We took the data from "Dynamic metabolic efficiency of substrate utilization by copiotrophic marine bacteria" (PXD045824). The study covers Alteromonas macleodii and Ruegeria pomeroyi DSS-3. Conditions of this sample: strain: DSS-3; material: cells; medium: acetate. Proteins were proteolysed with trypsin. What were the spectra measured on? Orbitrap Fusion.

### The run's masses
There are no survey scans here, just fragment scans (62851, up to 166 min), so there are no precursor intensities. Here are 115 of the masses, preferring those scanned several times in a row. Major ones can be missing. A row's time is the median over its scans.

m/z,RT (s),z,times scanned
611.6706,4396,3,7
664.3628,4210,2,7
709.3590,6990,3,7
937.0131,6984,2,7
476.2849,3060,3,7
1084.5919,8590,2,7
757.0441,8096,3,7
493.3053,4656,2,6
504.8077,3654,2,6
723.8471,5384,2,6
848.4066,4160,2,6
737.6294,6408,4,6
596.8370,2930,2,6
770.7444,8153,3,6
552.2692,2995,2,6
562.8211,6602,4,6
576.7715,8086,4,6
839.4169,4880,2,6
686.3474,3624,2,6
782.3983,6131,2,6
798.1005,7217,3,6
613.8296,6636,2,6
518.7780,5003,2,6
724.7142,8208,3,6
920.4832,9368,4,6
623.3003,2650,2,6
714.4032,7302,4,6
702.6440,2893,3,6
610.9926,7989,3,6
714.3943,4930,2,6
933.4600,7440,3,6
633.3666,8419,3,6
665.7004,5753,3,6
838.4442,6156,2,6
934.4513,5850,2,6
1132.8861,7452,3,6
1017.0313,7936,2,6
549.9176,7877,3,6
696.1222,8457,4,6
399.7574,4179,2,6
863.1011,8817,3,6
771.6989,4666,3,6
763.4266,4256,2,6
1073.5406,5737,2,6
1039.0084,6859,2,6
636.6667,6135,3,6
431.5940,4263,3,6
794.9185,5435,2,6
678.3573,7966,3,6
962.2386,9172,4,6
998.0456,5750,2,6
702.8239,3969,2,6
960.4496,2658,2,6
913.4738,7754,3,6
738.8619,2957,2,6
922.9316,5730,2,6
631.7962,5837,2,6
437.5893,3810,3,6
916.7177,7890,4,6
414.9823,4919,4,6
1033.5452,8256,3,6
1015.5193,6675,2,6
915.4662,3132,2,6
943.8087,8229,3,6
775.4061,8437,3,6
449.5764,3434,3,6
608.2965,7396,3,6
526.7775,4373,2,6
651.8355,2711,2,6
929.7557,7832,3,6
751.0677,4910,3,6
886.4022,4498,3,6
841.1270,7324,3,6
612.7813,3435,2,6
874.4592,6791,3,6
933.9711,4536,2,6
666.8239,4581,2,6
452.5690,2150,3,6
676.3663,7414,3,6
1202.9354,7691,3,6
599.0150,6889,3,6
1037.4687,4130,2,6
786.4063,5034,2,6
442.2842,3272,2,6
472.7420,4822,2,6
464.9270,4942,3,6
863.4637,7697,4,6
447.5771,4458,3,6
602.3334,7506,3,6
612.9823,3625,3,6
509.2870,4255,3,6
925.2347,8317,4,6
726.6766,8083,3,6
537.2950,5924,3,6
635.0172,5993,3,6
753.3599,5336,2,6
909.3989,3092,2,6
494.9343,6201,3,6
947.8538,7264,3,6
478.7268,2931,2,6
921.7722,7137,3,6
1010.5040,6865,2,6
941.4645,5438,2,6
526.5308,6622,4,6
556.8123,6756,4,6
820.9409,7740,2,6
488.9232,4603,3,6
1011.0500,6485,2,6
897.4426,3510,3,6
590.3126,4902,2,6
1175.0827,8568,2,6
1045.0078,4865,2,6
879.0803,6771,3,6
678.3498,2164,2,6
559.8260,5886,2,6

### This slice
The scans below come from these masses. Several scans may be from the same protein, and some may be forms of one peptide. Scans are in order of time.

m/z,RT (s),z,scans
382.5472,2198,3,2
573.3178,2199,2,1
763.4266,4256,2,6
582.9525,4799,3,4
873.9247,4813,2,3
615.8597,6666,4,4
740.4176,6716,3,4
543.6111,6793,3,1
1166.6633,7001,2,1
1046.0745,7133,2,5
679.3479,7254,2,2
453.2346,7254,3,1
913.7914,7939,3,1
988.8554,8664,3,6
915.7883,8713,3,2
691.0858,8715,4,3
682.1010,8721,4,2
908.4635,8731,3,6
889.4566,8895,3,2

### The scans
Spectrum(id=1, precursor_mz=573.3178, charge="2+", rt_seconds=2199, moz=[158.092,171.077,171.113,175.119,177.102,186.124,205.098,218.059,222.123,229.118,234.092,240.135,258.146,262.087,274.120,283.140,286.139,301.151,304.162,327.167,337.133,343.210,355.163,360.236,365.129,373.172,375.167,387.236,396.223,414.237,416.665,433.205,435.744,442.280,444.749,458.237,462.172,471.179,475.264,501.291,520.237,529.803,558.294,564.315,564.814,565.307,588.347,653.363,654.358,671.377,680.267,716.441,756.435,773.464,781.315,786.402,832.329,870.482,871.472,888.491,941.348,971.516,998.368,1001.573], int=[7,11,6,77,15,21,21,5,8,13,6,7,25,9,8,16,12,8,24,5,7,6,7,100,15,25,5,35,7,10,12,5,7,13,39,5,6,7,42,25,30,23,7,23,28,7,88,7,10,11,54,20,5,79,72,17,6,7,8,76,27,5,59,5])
Matched peaks:
  360.236 y3
  588.347 y5
  773.464 y7
  175.119 y1
  888.491 y8
  475.264 y4
  444.749 y8++
  387.236 y7++
  564.814 precursor-H2O++ isotope
  258.146 b3
  501.291 y9++
  373.172 b4
  529.803 y10++
  564.315 precursor-H2O++
  186.124 internal-GK
  716.441 y6
  786.402 b8
  229.118 internal-LD
  286.139 internal-GLD
  671.377 b7
  414.237 internal-LDGK
  301.151 internal-DGK
  871.472 y8-NH3
  870.482 y8-H2O
  158.092 y1-NH3
  558.294 b6
  435.744 y8-H2O++
  240.135 b3-H2O
  355.163 b4-H2O
  653.363 b7-H2O
  171.113 internal-GL
  343.210 y3-NH3
  1001.573 y9
  971.516 b10
  756.435 y7-NH3
  458.237 y4-NH3
What it could be: {"SGLDGKLDGKR": 0.99}
From: Glutamate dehydrogenase (SPO1743, Q5LSM4)
Probable second peptide in the scan: FGC(+57.02)TC(+57.02)SEER (2+, m/z 573.22): b2 205.098, y2 304.162, b3 365.129, y3 433.205, y4 520.237, y5 680.267, y6 781.315, y7 941.348, y8 998.368

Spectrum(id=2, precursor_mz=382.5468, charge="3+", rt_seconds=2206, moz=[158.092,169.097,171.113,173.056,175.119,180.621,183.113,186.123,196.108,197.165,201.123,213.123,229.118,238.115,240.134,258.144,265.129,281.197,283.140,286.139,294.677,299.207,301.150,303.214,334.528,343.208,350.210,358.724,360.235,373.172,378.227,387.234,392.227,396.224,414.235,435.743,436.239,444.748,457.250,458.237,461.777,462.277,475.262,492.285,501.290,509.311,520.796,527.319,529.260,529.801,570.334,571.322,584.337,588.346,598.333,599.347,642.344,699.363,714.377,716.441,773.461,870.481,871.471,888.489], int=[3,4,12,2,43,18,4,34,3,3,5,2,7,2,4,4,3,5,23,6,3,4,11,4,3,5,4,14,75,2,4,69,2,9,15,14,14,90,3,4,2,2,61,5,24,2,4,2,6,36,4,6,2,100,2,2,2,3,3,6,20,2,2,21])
Same neutral mass as scan 1, at another charge and at about the same time. Recurring here: that scan's y5, y6, y7, y7++, y8, y8++, y9++ and y10++.
Matched peaks:
  588.346 y5
  444.748 y8++
  360.235 y3
  387.234 y7++
  475.262 y4
  175.119 y1
  529.801 y10++
  186.123 internal-GK
  501.290 y9++
  888.489 y8
  773.461 y7
  180.621 y3++
  414.235 internal-LDGK
  436.239 y8-NH3++
  358.724 y6++
  435.743 y8-H2O++
  171.113 internal-GL
  301.150 internal-DGK
  229.118 internal-LD
  716.441 y6
  286.139 internal-GLD
  571.322 y5-NH3
  492.285 y9-H2O++
  201.123 internal-LD-CO
  343.208 y3-NH3
  258.144 b3
  458.237 y4-NH3
  520.796 y10-H2O++
  378.227 y7-H2O++
  570.334 y5-H2O
  350.210 y6-NH3++
  299.207 internal-GKL
  240.134 b3-H2O
  303.214 y2
  457.250 y4-H2O
  158.092 y1-NH3
  334.528 y9+++
  294.677 y5++
  870.481 y8-H2O
  871.471 y8-NH3
  373.172 b4
  173.056 internal-DG
What it could be: {"SGLDGKLDGKR": 0.99}
From: Glutamate dehydrogenase (SPO1743, Q5LSM4)

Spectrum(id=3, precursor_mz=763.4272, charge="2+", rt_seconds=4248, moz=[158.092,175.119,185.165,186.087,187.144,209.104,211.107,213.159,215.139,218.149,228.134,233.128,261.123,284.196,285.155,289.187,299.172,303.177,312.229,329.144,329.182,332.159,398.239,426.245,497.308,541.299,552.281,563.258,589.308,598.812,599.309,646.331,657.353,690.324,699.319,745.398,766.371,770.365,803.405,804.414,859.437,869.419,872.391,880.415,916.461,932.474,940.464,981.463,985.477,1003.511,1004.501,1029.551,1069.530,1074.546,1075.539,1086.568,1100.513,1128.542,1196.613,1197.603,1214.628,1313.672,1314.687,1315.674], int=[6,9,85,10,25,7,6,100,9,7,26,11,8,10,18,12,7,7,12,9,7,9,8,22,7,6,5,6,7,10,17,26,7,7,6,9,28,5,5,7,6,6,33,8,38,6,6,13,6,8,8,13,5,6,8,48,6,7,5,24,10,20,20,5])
Matched peaks:
  213.159 b2
  185.165 a2
  1086.568 y11
  916.461 y9
  228.134 internal-VQ
  646.331 y6
  1197.603 y12-NH3
  426.245 y4
  285.155 internal-VQG
  599.309 y12-NH3++
  1029.551 y10
  289.187 y3
  312.229 b3
  186.087 internal-QG
  1214.628 y12
  745.398 y7
  398.239 internal-IVQG
  218.149 y2
  657.353 y13++
  589.308 y5
  209.104 internal-HA
  299.172 internal-QGL
  497.308 b5
  158.092 internal-QG-CO
  859.437 y8
What it could be: {"VIVQGLGNVGYHAAK": 0.99}
From: Glutamate dehydrogenase (SPO1743, Q5LSM4)

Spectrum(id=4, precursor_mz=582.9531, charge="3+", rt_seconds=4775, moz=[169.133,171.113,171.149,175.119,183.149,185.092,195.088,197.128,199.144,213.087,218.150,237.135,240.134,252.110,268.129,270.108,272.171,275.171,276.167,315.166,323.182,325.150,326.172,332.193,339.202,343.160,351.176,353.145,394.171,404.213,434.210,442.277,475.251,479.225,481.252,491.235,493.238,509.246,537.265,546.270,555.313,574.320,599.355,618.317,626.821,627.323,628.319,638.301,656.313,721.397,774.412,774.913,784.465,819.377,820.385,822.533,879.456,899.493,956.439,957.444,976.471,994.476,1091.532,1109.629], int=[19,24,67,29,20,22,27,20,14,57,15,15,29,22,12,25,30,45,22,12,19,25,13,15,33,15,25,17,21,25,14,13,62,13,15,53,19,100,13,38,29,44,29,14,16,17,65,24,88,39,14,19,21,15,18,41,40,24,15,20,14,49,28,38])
Matched peaks:
  509.246 b6
  656.313 b7
  628.319 a7
  475.251 y5
  213.087 internal-PD
  491.235 b6-H2O
  994.476 y10
  275.171 y3
  574.320 y6
  879.456 y9
  721.397 y7
  546.270 y11++
  1091.532 y11
  195.088 b2
  351.176 b4
  270.108 internal-PDG
  404.213 y4
  638.301 b7-H2O
  171.113 internal-VA
  252.110 b3
  185.092 internal-PD-CO
  323.182 a4
  481.252 a6
  218.150 y2
  976.471 y10-H2O
  434.210 b5-H2O
  537.265 y11-H2O++
  315.166 internal-GGVT
What it could be: {"HGGVTGFPDGTFVAEGAK": 0.99}
From: Glutamate dehydrogenase (SPO1743, Q5LSM4)

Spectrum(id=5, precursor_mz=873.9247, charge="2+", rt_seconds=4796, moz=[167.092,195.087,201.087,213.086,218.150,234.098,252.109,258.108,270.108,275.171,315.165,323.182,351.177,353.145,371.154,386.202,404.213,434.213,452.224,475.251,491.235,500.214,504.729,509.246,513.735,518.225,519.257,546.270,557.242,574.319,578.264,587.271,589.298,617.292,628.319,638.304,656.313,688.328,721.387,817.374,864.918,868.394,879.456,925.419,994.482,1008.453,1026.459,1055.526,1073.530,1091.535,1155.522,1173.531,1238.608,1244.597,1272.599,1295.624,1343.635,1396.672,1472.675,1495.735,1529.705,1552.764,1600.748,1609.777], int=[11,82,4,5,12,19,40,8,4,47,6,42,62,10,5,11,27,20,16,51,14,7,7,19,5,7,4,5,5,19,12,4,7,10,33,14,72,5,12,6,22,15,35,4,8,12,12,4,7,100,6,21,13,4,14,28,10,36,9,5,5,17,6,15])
Same neutral mass as scan 4, at another charge and at about the same time. The peaks in common include scan 4's y4, y5, y6, y7, y9, y10, y11 and y11++.
Matched peaks:
  1091.535 y11
  195.087 b2
  656.313 b7
  351.177 b4
  475.251 y5
  275.171 y3
  323.182 a4
  252.109 b3
  1396.672 y14
  879.456 y9
  628.319 a7
  1295.624 y13
  404.213 y4
  864.918 precursor-H2O++
  1173.531 b12
  434.213 b5-H2O
  509.246 b6
  574.319 y6
  234.098 b3-H2O
  1552.764 y16
  452.224 b5
  868.394 b9
  1609.777 y17
  638.304 b7-H2O
  491.235 b6-H2O
  1272.599 b13
  1238.608 y12
  578.264 b12-H2O++
  218.150 y2
  1008.453 b11-H2O
  1026.459 b11
  721.387 y7
  167.092 a2
  386.202 y4-H2O
  1343.635 b14
  617.292 internal-PDGTFV
  1472.675 b15
  994.482 y10
  258.108 internal-AEG
  504.729 b11-H2O++
  518.225 internal-PDGTF
  1073.530 y11-H2O
  1600.748 b17
  315.165 internal-GGVT
  1155.522 b12-H2O
  371.154 internal-PDGT
  513.735 b11++
  1529.705 b16
  1495.735 y15
  213.086 internal-PD
  546.270 y11++
  270.108 internal-PDG
  587.271 b12++
  1244.597 a13
  201.087 internal-AE
  925.419 b10
What it could be: {"HGGVTGFPDGTFVAEGAK": 0.99}
From: Glutamate dehydrogenase (SPO1743, Q5LSM4)

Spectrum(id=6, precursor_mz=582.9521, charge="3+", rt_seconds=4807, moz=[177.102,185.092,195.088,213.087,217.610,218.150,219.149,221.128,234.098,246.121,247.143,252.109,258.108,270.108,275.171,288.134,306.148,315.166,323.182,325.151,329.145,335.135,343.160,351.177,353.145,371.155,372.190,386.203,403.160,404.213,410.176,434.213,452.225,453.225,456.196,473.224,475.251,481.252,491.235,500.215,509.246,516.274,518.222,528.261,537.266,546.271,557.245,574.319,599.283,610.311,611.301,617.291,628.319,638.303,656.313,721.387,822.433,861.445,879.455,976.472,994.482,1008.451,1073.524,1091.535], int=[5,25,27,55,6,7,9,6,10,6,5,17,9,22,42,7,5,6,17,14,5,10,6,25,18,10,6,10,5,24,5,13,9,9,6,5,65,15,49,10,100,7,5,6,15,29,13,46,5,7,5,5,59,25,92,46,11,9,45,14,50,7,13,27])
The same neutral mass as scan 5, in a different charge state and at about the same time. The peaks in common include that scan's y4, y5, y6, y7, y9, y10, y11 and y11++.
Matched peaks:
  509.246 b6
  656.313 b7
  475.251 y5
  628.319 a7
  213.087 internal-PD
  994.482 y10
  491.235 b6-H2O
  721.387 y7
  574.319 y6
  879.455 y9
  275.171 y3
  546.271 y11++
  195.088 b2
  1091.535 y11
  185.092 internal-PD-CO
  638.303 b7-H2O
  351.177 b4
  404.213 y4
  270.108 internal-PDG
  323.182 a4
  252.109 b3
  537.266 y11-H2O++
  481.252 a6
  976.472 y10-H2O
  434.213 b5-H2O
  1073.524 y11-H2O
  822.433 y8
  371.155 internal-PDGT
  386.203 y4-H2O
  234.098 b3-H2O
  258.108 internal-AEG
  219.149 internal-FV-CO
  861.445 y9-H2O
  452.225 b5
  218.150 y2
  1008.451 b11-H2O
  246.121 b6-H2O++
  217.610 b5-H2O++
  315.166 internal-GGVT
  518.222 internal-PDGTF
  617.291 internal-PDGTFV
  247.143 internal-FV
  329.145 internal-AEGA
What it could be: {"HGGVTGFPDGTFVAEGAK": 0.99}
From: Glutamate dehydrogenase (SPO1743, Q5LSM4)

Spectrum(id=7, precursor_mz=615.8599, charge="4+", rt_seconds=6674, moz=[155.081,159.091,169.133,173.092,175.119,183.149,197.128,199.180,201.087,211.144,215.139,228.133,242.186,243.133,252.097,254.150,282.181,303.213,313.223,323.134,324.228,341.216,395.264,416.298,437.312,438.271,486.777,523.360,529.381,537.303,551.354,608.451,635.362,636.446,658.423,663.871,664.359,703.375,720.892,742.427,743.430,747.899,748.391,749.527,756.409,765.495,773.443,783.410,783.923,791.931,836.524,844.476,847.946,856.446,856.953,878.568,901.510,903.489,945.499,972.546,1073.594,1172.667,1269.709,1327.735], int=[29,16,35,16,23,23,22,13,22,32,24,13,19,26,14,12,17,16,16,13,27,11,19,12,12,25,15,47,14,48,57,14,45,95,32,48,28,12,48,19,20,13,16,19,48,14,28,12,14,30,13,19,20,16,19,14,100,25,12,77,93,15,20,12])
Matched peaks:
  901.510 y8
  636.446 b6
  1073.594 y10
  972.546 y9
  537.303 y10++
  663.871 y13++
  720.892 y14++
  756.409 y15++
  523.360 b5
  635.362 y12++
  211.144 internal-PL
  658.423 y5
  791.931 y16++
  155.081 internal-GP
  773.443 y6
  324.228 internal-PLI
  243.133 internal-IE
  215.139 internal-IE-CO
  183.149 internal-PL-CO
  197.128 b4-NH3++
  201.087 internal-EA
  1269.709 y12
  395.264 internal-APLI
  242.186 b2
  856.953 y17++ isotope
  749.527 b7
  282.181 internal-APL
  856.446 y17++
  173.092 internal-TA
  313.223 b3
  303.213 y2
  1172.667 y11
  486.777 y9++
  529.381 y4
  878.568 b8
  608.451 a6
  747.899 y15-NH3++
  437.312 internal-PLII
  254.150 internal-GPV
  416.298 y3
  783.410 y16-NH3++
What it could be: {"IKAPLIIEAANGPVTAGADEILRK": 0.99}
From: Glutamate dehydrogenase (SPO1743, Q5LSM4)

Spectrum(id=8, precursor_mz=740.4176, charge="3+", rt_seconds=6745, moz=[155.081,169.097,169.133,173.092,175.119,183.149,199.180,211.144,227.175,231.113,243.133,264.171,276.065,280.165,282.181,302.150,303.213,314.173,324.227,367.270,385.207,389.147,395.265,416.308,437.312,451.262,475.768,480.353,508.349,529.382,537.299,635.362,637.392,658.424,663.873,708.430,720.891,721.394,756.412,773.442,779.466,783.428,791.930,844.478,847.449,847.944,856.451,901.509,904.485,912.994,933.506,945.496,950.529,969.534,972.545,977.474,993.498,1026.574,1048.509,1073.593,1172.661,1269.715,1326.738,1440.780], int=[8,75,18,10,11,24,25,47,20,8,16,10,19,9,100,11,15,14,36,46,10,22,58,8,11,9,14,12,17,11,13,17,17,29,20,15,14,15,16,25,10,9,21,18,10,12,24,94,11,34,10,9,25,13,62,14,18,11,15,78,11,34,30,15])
Relative to scan 7, the neutral mass is about 241.18 Da lighter. Shared peaks include scan 7's y11, y12, y12++, y13++, y14++, y15++, y16++ and y17++. Moved by the same mass: that scan's b5 to 282.181 (b3 here), b6 to 395.265 (b4 here), b7 to 508.349 (b5 here), b8 to 637.392 (b6 here).
Matched peaks:
  282.181 b3
  901.509 y8
  1073.593 y10
  169.097 b2
  972.545 y9
  395.265 b4
  211.144 internal-PL
  367.270 a4
  324.227 internal-PLI
  912.994 y18++
  1269.715 y12
  1326.738 y13
  658.424 y5
  950.529 b10
  199.180 internal-LI-CO
  856.451 y17++
  183.149 internal-PL-CO
  791.930 y16++
  663.873 y13++
  227.175 internal-LI
  637.392 b6
  635.362 y12++
  508.349 b5
  756.412 y15++
  243.133 internal-IE
  708.430 b7
  721.394 y14++ isotope
  1440.780 y14
  303.213 y2
  314.173 internal-IEA
  720.891 y14++
  969.534 y19++
  537.299 y10++
  480.353 a5
  847.944 y17-NH3++
  437.312 internal-PLII
  904.485 y18-NH3++
  1172.661 y11
  529.382 y4
  779.466 b8
  173.092 internal-TA
  264.171 b3-H2O
  933.506 b10-NH3
  847.449 y17-H2O++
  385.207 internal-IEAA
  451.262 y8++
  155.081 internal-GP
What it could be: {"APLIIEAANGPVTAGADEILRK": 0.99}
From: Glutamate dehydrogenase (SPO1743, Q5LSM4)

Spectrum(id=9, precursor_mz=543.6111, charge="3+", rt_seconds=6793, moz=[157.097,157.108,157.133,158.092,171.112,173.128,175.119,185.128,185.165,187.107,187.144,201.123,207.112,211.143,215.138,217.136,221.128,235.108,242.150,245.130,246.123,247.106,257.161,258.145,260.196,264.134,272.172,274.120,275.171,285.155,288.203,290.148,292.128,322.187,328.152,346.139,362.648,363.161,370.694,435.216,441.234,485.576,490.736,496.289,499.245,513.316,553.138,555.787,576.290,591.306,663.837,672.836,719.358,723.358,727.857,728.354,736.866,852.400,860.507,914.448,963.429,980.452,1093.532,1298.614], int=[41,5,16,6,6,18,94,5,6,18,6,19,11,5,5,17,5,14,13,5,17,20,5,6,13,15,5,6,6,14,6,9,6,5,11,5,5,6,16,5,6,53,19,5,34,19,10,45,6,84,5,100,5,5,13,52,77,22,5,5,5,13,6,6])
Matched peaks:
  672.836 y10++
  175.119 y1
  591.306 y9++
  736.866 y11++
  728.354 y11-NH3++
  555.787 y8++
  157.097 b2
  499.245 y7++
  852.400 y6-NH3
  490.736 y7-NH3++
  157.133 internal-AL-CO
  370.694 y5++
  264.134 internal-QY-CO
  285.155 b3
  235.108 internal-YA
  980.452 y7-NH3
  727.857 b12++
  242.150 internal-LQ
  207.112 internal-YA-CO
  290.148 y2
  158.092 y1-NH3
  1093.532 y8-NH3
  292.128 internal-QY
  576.290 y4-NH3
  435.216 y6++
  185.128 internal-AL
  157.108 y1-H2O
  663.837 y10-H2O++
  723.358 y5-NH3
  257.161 a3
What it could be: {"GVQYALQEFFRDR": 0.99}
From: Glutamate dehydrogenase (SPO1743, Q5LSM4)

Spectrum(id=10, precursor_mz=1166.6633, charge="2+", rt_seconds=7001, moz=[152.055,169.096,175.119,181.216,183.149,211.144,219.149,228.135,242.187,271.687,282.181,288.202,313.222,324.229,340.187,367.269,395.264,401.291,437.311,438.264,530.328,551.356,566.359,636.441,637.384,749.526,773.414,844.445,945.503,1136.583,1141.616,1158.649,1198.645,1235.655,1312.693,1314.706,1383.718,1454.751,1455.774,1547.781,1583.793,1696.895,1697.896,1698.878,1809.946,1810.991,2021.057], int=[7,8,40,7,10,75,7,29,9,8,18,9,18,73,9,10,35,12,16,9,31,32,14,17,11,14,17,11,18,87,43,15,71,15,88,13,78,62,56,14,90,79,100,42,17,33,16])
Compared with scan 7, the neutral mass is about 128.10 Da lighter. Shared peaks include scan 7's b2, b3, b6 and b7. Shifted by that mass: scan 7's y2 to 175.119 (y1 here), y3 to 288.202 (y2 here), y4 to 401.291 (y3 here), y5 to 530.328 (y4 here), y8 to 773.414 (y7 here).
Matched peaks:
  1697.896 y17 isotope
  1583.793 y16
  1312.693 y13
  1696.895 y17
  1383.718 y14
  211.144 internal-PL
  324.229 internal-PLI
  1198.645 y12
  1454.751 y15
  1141.616 y11
  175.119 y1
  395.264 internal-APLI
  530.328 y4
  945.503 y9
  282.181 internal-APL
  313.222 b3
  773.414 y7
  1809.946 y18
  636.441 b6
  437.311 internal-PLII
  749.526 b7
  401.291 y3
  844.445 y8
  183.149 internal-PL-CO
  288.202 y2
  242.187 b2
  169.096 internal-AP
What it could be: {"IKAPLIIEAANGPVTAGADEILR": 0.99}
From: Glutamate dehydrogenase (SPO1743, Q5LSM4)

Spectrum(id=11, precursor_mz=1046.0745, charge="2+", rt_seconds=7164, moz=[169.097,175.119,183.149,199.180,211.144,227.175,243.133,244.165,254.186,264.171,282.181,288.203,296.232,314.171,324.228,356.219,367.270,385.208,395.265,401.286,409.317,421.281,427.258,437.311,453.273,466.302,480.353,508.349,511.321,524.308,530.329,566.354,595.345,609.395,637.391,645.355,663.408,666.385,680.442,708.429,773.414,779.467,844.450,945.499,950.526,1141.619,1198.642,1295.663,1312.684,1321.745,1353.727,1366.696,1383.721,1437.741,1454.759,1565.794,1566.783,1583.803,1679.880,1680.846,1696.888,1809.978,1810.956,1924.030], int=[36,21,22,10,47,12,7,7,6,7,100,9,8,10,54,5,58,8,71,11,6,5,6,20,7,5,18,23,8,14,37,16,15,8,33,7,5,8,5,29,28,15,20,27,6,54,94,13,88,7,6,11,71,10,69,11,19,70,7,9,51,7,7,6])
Against scan 8, the neutral mass is about 128.10 Da lighter. The peaks in common include that scan's b2, b3, b4, b5, b6, b7, b8 and b10. Shifted by that mass: scan 8's y2 to 175.119 (y1 here), y4 to 401.286 (y3 here), y5 to 530.329 (y4 here), y8 to 773.414 (y7 here), y9 to 844.450 (y8 here).
Matched peaks:
  282.181 b3
  1198.642 y12
  1312.684 y13
  1383.721 y14
  395.265 b4
  1583.803 y16
  1454.759 y15
  367.270 a4
  1141.619 y11
  324.228 internal-PLI
  1696.888 y17
  211.144 internal-PL
  530.329 y4
  169.097 b2
  637.391 b6
  708.429 b7
  773.414 y7
  945.499 y9
  508.349 b5
  183.149 internal-PL-CO
  175.119 y1
  437.311 internal-PLII
  844.450 y8
  1566.783 y16-NH3
  480.353 a5
  566.354 internal-PLIIE
  779.467 b8
  1295.663 y13-NH3
  227.175 internal-LI
  1366.696 y14-NH3
  1565.794 y16-H2O
  401.286 y3
  199.180 internal-LI-CO
  1437.741 y15-NH3
  314.171 internal-IEA
  288.203 y2
  385.208 internal-IEAA
  609.395 a6
  264.171 b3-H2O
  243.133 internal-IE
  1809.978 y18
  645.355 y5
  950.526 b10
  254.186 a3
  427.258 internal-IIEA
  356.219 internal-IIE
What it could be: {"APLIIEAANGPVTAGADEILR": 0.99}
From: Glutamate dehydrogenase (SPO1743, Q5LSM4)

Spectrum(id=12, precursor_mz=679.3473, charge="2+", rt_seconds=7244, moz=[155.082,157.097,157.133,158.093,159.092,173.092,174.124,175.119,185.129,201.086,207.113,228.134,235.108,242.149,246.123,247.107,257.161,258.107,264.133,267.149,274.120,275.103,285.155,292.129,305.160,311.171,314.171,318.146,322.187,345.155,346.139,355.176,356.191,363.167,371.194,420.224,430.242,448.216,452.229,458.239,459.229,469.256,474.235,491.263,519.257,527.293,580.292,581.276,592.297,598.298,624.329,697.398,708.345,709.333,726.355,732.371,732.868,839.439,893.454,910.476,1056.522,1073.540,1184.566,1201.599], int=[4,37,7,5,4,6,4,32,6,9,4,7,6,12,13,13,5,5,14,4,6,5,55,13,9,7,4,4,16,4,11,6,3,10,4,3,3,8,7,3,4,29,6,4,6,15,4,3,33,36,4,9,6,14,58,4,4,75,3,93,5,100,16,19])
Compared with scan 9, the neutral mass is about 271.13 Da lighter. Shared peaks include that scan's b2, b3 and y1. Moved by the same mass, divided by the ion's charge: scan 9's y8++ to 420.224 (y6++ here).
Matched peaks:
  1073.540 y8
  910.476 y7
  839.439 y6
  726.355 y5
  285.155 b3
  157.097 b2
  598.298 y4
  592.297 y9-H2O++
  175.119 y1
  469.256 y3
  1201.599 y9
  322.187 y2
  1184.566 y9-NH3
  264.133 internal-QY-CO
  709.333 y5-NH3
  292.129 internal-QY
  242.149 internal-LQ
  363.167 internal-QYA
  305.160 y2-NH3
  448.216 b4
  228.134 internal-VQ
  157.133 internal-AL-CO
  452.229 y3-NH3
  708.345 y5-H2O
  185.129 internal-AL
  519.257 b5
  235.108 internal-YA
  258.107 internal-QE
  257.161 a3
  158.093 y1-NH3
  1056.522 y8-NH3
  491.263 a5
  580.292 y4-H2O
  371.194 internal-LQE
  207.113 internal-YA-CO
  893.454 y7-NH3
  420.224 y6++
  581.276 y4-NH3
What it could be: {"GVQYALQEFFR": 0.99}
From: Glutamate dehydrogenase (SPO1743, Q5LSM4)

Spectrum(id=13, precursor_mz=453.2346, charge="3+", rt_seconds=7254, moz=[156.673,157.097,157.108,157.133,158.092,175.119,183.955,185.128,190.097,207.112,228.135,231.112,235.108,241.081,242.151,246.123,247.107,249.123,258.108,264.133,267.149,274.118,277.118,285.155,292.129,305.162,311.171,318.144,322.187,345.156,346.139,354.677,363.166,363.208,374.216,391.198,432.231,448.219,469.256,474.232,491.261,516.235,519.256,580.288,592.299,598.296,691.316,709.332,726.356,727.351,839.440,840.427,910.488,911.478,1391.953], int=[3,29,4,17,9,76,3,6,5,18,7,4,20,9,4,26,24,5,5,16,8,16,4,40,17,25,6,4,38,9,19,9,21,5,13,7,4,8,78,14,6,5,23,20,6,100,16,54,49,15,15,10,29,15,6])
The same neutral mass as scan 12, in a different charge state and at about the same time. Shared peaks include that scan's b4, b5, y1, y2, y3, y4, y5 and y6.
Matched peaks:
  598.296 y4
  469.256 y3
  175.119 y1
  709.332 y5-NH3
  726.356 y5
  285.155 b3
  322.187 y2
  157.097 b2
  305.162 y2-NH3
  519.256 b5
  363.166 internal-QYA
  580.288 y4-H2O
  235.108 internal-YA
  207.112 internal-YA-CO
  292.129 internal-QY
  157.133 internal-AL-CO
  264.133 internal-QY-CO
  839.440 y6
  354.677 y5-H2O++
  158.092 y1-NH3
  448.219 b4
  391.198 internal-VQY
  228.135 internal-VQ
  491.261 a5
  592.299 y9-H2O++
  185.128 internal-AL
  249.123 internal-EF-CO
  258.108 internal-QE
  277.118 internal-EF
  157.108 y1-H2O
  242.151 internal-LQ
What it could be: {"GVQYALQEFFR": 0.99}
From: Glutamate dehydrogenase (SPO1743, Q5LSM4)

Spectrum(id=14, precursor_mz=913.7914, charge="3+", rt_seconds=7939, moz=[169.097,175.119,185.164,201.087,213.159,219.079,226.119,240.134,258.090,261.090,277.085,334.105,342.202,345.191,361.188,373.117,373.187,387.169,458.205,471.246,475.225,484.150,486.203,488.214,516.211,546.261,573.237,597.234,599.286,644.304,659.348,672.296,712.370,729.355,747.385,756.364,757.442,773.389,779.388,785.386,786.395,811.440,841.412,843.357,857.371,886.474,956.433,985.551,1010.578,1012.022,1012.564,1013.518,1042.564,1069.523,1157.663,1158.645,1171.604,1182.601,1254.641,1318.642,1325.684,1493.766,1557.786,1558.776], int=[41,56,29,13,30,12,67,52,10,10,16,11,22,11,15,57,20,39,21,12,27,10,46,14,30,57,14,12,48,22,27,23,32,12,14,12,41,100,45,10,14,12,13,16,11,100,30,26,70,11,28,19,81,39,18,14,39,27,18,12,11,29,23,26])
Matched peaks:
  886.474 y8
  773.389 y7
  1042.564 y10
  373.117 internal-PC(+57.02)D
  546.261 y5
  175.119 y1
  240.134 internal-PAA
  599.286 internal-PC(+57.02)DIL
  486.203 internal-PC(+57.02)DI
  779.388 y15++
  169.097 internal-PA
  1171.604 y11
  1069.523 b9
  387.169 internal-PAAM(+15.99)
  712.370 internal-PC(+57.02)DILI
  516.211 internal-PAAM(+15.99)E
  956.433 b8
  213.159 b2
  185.164 a2
  1493.766 y15-CH4SO
  475.225 y4
  1182.601 b10
  659.348 y6
  985.551 y9
  342.202 b3
  1254.641 y12-CH4SO
  277.085 internal-M(+15.99)E
  843.357 b7
  361.188 y3
  573.237 internal-PAAM(+15.99)EG
  747.385 y15-CH4SO++
  756.364 y7-NH3
  219.079 internal-AM(+15.99)
  471.246 b4
  1318.642 y12
  334.105 internal-M(+15.99)EG
  1325.684 y13-CH4SO
  258.090 internal-PC(+57.02)
What it could be: {"VLEEPC(+57.02)DILIPAAM(+15.99)EGVINLANADR": 0.99}
From: Glutamate dehydrogenase (SPO1743, Q5LSM4)

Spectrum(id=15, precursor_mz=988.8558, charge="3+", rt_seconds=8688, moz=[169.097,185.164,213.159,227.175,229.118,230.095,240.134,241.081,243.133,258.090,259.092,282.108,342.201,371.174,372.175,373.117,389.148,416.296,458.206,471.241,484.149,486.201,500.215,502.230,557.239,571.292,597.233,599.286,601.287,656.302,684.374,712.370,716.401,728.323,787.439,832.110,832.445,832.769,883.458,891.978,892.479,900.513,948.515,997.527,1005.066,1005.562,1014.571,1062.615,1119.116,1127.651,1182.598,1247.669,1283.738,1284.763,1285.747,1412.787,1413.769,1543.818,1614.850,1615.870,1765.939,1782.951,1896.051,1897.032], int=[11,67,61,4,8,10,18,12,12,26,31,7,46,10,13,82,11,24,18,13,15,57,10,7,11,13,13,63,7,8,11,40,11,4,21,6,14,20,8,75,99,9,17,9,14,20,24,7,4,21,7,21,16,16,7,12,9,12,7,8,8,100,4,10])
Compared with scan 14, this peptide measures about 225.19 Da heavier. The peaks in common include that scan's b2, b3, b4 and b10. Shifted by that mass, divided by the ion's charge: scan 14's y12 to 1543.818 (y14 here), y15++ to 891.978 (y17++ here).
Matched peaks:
  1782.951 y17
  892.479 y17++ isotope
  373.117 internal-PC(+57.02)D
  891.978 y17++
  185.164 a2
  599.286 internal-PC(+57.02)DIL
  213.159 b2
  486.201 internal-PC(+57.02)DI
  342.201 b3
  712.370 internal-PC(+57.02)DILI
  259.092 internal-EE
  258.090 internal-PC(+57.02)
  1014.571 y9
  416.296 y3
  1127.651 y10
  787.439 y7
  1247.669 y23++
  1005.562 y19++ isotope
  240.134 internal-PAA
  948.515 y18++
  1283.738 y12
  1005.066 y19++
  372.175 internal-LEE
  471.241 b4
  1412.787 y13
  243.133 internal-LE
  241.081 internal-EE-H2O
  1543.818 y14
  389.148 internal-C(+57.02)DI
  557.239 internal-PAAMEG
  169.097 internal-PA
  716.401 y6
  500.215 internal-PAAME
  371.174 internal-PAAM
  230.095 internal-PC(+57.02)-CO
  997.527 y9-NH3
  900.513 y8
  883.458 y17-NH3++
  1765.939 y17-NH3
  229.118 internal-DI
  502.230 internal-C(+57.02)DIL
  1182.598 b10
  1614.850 y15
  227.175 internal-IL
  728.323 b6
  1896.051 y18
  1119.116 y21++
What it could be: {"VLEEPC(+57.02)DILIPAAMEGVINLANADRIK": 0.99}
From: Glutamate dehydrogenase (SPO1743, Q5LSM4)

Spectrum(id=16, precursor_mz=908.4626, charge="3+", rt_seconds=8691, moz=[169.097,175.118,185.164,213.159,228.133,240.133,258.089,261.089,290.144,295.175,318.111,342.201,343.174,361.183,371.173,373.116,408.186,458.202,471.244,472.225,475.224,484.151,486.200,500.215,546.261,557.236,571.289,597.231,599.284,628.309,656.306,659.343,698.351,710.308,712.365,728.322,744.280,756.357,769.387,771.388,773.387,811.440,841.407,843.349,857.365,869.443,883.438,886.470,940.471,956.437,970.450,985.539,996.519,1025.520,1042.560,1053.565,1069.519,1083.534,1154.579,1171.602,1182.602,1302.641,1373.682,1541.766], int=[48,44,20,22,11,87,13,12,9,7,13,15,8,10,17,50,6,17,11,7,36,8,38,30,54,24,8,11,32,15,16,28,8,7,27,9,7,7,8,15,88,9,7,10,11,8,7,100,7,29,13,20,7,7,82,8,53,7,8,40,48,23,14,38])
Relative to scan 14, the neutral mass is about 15.99 Da lighter. The peaks in common include scan 14's y4, y5, y6, y7, y8, y9, y10 and y11. Moved by the same mass, divided by the ion's charge: that scan's y12 to 1302.641, y15++ to 771.388.
Matched peaks:
  886.470 y8
  773.387 y7
  240.133 internal-PAA
  1042.560 y10
  546.261 y5
  1069.519 b9
  373.116 internal-PC(+57.02)D
  1182.602 b10
  169.097 internal-PA
  175.118 y1
  1171.602 y11
  1541.766 y15
  486.200 internal-PC(+57.02)DI
  475.224 y4
  599.284 internal-PC(+57.02)DIL
  500.215 internal-PAAME
  956.437 b8
  659.343 y6
  712.365 internal-PC(+57.02)DILI
  557.236 internal-PAAMEG
  1302.641 y12
  213.159 b2
  985.539 y9
  185.164 a2
  371.173 internal-PAAM
  458.202 y4-NH3
  342.201 b3
  771.388 y15++
  1373.682 y13
  318.111 internal-MEG
  258.089 internal-PC(+57.02)
  261.089 internal-ME
  471.244 b4
  228.133 internal-IN
  843.349 b7
  361.183 y3
  290.144 y2
  728.322 b6
  869.443 y8-NH3
  343.174 y3-H2O
  1154.579 y11-NH3
  710.308 b6-H2O
  756.357 y7-NH3
What it could be: {"VLEEPC(+57.02)DILIPAAMEGVINLANADR": 0.99}
From: Glutamate dehydrogenase (SPO1743, Q5LSM4)

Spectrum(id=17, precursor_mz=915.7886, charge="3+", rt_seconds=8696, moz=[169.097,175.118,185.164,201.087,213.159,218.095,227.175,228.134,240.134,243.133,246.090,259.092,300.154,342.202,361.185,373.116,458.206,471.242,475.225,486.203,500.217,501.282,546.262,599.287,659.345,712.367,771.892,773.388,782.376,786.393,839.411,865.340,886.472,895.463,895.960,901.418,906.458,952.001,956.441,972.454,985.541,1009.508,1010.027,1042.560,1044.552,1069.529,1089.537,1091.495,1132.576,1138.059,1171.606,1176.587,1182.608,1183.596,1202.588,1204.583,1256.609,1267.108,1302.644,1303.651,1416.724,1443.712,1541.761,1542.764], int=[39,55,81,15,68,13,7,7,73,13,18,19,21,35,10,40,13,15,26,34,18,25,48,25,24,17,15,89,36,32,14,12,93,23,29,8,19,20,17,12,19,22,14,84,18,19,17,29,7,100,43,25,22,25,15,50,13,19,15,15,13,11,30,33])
Matched peaks: no assignments
What it could be: unassigned

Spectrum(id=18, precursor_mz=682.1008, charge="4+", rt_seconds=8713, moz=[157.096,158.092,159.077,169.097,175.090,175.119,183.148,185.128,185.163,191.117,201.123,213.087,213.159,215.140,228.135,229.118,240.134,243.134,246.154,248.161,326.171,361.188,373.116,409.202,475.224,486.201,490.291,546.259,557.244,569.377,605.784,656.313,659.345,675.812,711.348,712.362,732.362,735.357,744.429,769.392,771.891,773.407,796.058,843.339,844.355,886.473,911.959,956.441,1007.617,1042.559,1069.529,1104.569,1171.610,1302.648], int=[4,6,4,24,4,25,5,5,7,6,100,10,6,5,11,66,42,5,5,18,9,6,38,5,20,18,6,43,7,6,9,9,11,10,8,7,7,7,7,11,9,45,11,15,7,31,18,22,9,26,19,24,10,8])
Matched peaks:
  546.259 y5
  240.134 internal-PAA
  373.116 internal-PC(+57.02)D
  886.473 y8
  1042.559 y10
  175.119 y1
  956.441 b8
  475.224 y4
  1069.529 b9
  486.201 internal-PC(+57.02)DI
  843.339 b7
  659.345 y6
  1171.610 y11
  1302.648 y12
  185.163 a2
  158.092 y1-NH3
  213.159 b2
  361.188 y3
What it could be: {"VLEEPC(+57.02)DILIPAAMEGVINLANADR isolated at M+2": 0.99}
From: Glutamate dehydrogenase (SPO1743, Q5LSM4)

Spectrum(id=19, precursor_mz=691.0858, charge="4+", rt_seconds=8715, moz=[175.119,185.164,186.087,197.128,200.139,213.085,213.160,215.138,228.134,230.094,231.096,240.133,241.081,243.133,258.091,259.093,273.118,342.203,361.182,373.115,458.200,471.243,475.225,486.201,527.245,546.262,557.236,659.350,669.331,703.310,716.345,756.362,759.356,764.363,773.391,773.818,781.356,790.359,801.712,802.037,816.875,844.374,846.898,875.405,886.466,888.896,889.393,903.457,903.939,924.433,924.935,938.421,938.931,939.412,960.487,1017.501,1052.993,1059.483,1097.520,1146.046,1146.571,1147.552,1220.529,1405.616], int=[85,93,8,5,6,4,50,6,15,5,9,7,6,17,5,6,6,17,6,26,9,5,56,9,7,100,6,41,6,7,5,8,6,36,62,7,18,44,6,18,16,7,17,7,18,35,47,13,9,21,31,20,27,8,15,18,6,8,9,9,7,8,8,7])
Relative to scan 16, this peptide measures about 37.95 Da heavier. Recurring here: that scan's b4, y1, y3, y4, y5, y6, y7 and y8. Moved by the same mass, divided by the ion's charge: that scan's y15++ to 790.359.
Matched peaks:
  546.262 y5
  185.164 a2
  175.119 y1
  773.391 y7
  475.225 y4
  213.160 b2
  790.359 y15++
  659.350 y6
  373.115 internal-PC(+57.02)D
  938.421 b8-H2O
  1017.501 y19++
  886.466 y8
  781.356 y15-H2O++
  243.133 internal-LE
  846.898 y16++
  342.203 b3
  228.134 internal-IN
  903.457 y17++
  231.096 internal-EE-CO
  486.201 internal-PC(+57.02)DI
  1097.520 y20++
  458.200 y4-NH3
  1146.046 y21++
  756.362 y7-NH3
  186.087 internal-AN
  240.133 internal-PAA
  273.118 y2-NH3
  259.093 internal-EE
  200.139 internal-IN-CO
  215.138 internal-LE-CO
  361.182 y3
  241.081 internal-EE-H2O
  258.091 internal-PC(+57.02)
  471.243 b4
  230.094 internal-PC(+57.02)-CO
What it could be: {"VLEEPC(+57.02)DILIPAAMEGVINLANADR with a calcium ion in place of two protons (+37.947 Da); the site is not settled": 0.90}
From: Glutamate dehydrogenase (SPO1743, Q5LSM4)

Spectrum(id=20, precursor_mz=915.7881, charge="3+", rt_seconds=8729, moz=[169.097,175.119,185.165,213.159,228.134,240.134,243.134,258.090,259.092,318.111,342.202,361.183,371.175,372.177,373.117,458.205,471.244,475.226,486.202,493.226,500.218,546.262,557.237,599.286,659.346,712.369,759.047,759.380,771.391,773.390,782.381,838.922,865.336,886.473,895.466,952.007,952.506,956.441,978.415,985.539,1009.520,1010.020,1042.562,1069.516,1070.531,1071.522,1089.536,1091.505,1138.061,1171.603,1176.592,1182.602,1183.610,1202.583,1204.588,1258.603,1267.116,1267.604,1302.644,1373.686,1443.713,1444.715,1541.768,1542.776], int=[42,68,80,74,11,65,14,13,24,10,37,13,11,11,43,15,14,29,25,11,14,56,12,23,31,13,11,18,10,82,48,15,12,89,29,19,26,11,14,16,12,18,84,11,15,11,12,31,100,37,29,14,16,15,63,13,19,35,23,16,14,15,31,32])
Matched peaks: no assignments
What it could be: no confident match

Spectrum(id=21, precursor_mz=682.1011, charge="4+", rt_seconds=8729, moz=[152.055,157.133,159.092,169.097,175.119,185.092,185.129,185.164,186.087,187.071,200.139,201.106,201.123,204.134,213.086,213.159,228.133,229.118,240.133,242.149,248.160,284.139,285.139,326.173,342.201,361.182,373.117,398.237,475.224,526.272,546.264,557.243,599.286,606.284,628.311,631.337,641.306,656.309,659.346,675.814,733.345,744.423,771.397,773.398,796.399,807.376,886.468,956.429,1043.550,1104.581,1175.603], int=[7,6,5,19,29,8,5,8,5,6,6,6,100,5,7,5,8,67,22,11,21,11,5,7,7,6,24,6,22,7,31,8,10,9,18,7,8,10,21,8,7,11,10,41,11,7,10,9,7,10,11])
Matched peaks:
  773.398 y7
  546.264 y5
  175.119 y1
  373.117 internal-PC(+57.02)D
  475.224 y4
  240.133 internal-PAA
  659.346 y6
  886.468 y8
  599.286 internal-PC(+57.02)DIL
  771.397 y15++
  956.429 b8
  185.164 a2
  342.201 b3
  361.182 y3
  213.159 b2
What it could be: {"VLEEPC(+57.02)DILIPAAMEGVINLANADR isolated at M+2": 0.90}
From: Glutamate dehydrogenase (SPO1743, Q5LSM4)

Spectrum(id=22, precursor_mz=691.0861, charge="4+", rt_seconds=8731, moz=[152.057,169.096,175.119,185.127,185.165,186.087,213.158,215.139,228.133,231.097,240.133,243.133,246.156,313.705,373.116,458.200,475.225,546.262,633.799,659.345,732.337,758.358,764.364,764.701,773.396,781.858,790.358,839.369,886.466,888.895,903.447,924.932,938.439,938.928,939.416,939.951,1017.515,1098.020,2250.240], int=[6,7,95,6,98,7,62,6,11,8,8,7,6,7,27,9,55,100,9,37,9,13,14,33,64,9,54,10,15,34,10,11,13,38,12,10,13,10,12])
Matched peaks:
  546.262 y5
  185.165 a2
  175.119 y1
  773.396 y7
  213.158 b2
  475.225 y4
  790.358 y15++
  659.345 y6
  373.116 internal-PC(+57.02)D
  886.466 y8
  938.439 b8-H2O
  1017.515 y19++
  228.133 internal-IN
  903.447 y17++
  458.200 y4-NH3
  781.858 y15-NH3++
  240.133 internal-PAA
  169.096 internal-PA
  186.087 internal-AN
  243.133 internal-LE
  215.139 internal-LE-CO
  185.127 internal-LA
What it could be: {"VLEEPC(+57.02)DILIPAAMEGVINLANADR and a calcium ion in place of two protons (+37.947 Da), position not fixed by the fragments": 0.40, "another sequence or form": 0.60}
From: Glutamate dehydrogenase (SPO1743, Q5LSM4), if the peptide is right

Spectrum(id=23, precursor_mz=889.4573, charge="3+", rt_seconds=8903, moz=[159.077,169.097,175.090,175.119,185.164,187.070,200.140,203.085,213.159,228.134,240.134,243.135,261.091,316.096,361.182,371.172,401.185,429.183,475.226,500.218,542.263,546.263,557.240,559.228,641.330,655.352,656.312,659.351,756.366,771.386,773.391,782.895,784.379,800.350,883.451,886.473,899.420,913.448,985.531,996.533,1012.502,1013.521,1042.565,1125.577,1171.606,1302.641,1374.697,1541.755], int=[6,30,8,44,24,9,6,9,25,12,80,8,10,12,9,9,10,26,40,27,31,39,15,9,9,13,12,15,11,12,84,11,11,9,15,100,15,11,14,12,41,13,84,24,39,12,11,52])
Compared with scan 16, the neutral mass is about 57.02 Da lighter. Shared peaks include that scan's y7, y8, y9, y10, y11, y12, y15 and y15++. Shifted by that mass: scan 16's b8 to 899.420, b9 to 1012.502, b10 to 1125.577.
Matched peaks:
  886.473 y8
  773.391 y7
  1042.565 y10
  240.134 internal-PAA
  1541.755 y15
  175.119 y1
  1012.502 b9
  475.226 y4
  1171.606 y11
  546.263 y5
  542.263 internal-PCDIL
  169.097 internal-PA
  500.218 internal-PAAME
  429.183 internal-PCDI
  213.159 b2
  185.164 a2
  1125.577 b10
  899.420 b8
  659.351 y6
  557.240 internal-PAAMEG
  883.451 precursor-H2O+++
  985.531 y9
  655.352 internal-PCDILI
  316.096 internal-PCD
  228.134 internal-IN
  1302.641 y12
  771.386 y15++
  756.366 y7-NH3
  261.091 internal-ME
  203.085 internal-AM
  371.172 internal-PAAM
  641.330 y6-H2O
  187.070 internal-EG
  361.182 y3
  243.135 internal-LE
  175.090 internal-AM-CO
  200.140 internal-IN-CO
  159.077 internal-EG-CO
What it could be: {"VLEEPCDILIPAAMEGVINLANADR": 0.99}
From: Glutamate dehydrogenase (SPO1743, Q5LSM4)

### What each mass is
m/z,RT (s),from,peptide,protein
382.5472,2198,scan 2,SGLDGKLDGKR,Glutamate dehydrogenase (Q5LSM4)
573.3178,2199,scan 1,SGLDGKLDGKR,Glutamate dehydrogenase (Q5LSM4)
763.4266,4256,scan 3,VIVQGLGNVGYHAAK,Glutamate dehydrogenase (Q5LSM4)
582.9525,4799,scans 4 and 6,HGGVTGFPDGTFVAEGAK,Glutamate dehydrogenase (Q5LSM4)
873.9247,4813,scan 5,HGGVTGFPDGTFVAEGAK,Glutamate dehydrogenase (Q5LSM4)
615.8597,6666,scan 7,IKAPLIIEAANGPVTAGADEILRK,Glutamate dehydrogenase (Q5LSM4)
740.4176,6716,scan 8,APLIIEAANGPVTAGADEILRK,Glutamate dehydrogenase (Q5LSM4)
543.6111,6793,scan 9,GVQYALQEFFRDR,Glutamate dehydrogenase (Q5LSM4)
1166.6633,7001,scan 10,IKAPLIIEAANGPVTAGADEILR,Glutamate dehydrogenase (Q5LSM4)
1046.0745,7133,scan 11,APLIIEAANGPVTAGADEILR,Glutamate dehydrogenase (Q5LSM4)
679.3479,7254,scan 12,GVQYALQEFFR,Glutamate dehydrogenase (Q5LSM4)
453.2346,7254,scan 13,GVQYALQEFFR,Glutamate dehydrogenase (Q5LSM4)
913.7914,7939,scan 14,VLEEPC(+57.02)DILIPAAM(+15.99)EGVINLANADR,Glutamate dehydrogenase (Q5LSM4)
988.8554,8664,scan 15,VLEEPC(+57.02)DILIPAAMEGVINLANADRIK,Glutamate dehydrogenase (Q5LSM4)
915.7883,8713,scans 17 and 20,no label,-
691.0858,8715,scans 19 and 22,"VLEEPC(+57.02)DILIPAAMEGVINLANADR and a calcium ion in place of two protons (+37.947 Da), position not fixed by the fragments",Glutamate dehydrogenase (Q5LSM4)
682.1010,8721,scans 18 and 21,VLEEPC(+57.02)DILIPAAMEGVINLANADR isolated at M+2,Glutamate dehydrogenase (Q5LSM4)
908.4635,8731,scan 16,VLEEPC(+57.02)DILIPAAMEGVINLANADR,Glutamate dehydrogenase (Q5LSM4)
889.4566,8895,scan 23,VLEEPCDILIPAAMEGVINLANADR,Glutamate dehydrogenase (Q5LSM4)

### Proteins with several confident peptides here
- Scans 1, 2, 3, 4, 5, 6, 7, 8, 9, 10, 11, 12, 13, 14, 15, 16, 18, 19, 21 and 23: 11 peptides of Glutamate dehydrogenase (SPO1743, Q5LSM4). These scans cover residues 198-210, 216-241 and 279-345 of its 476 residues. Scan 22 may belong here too.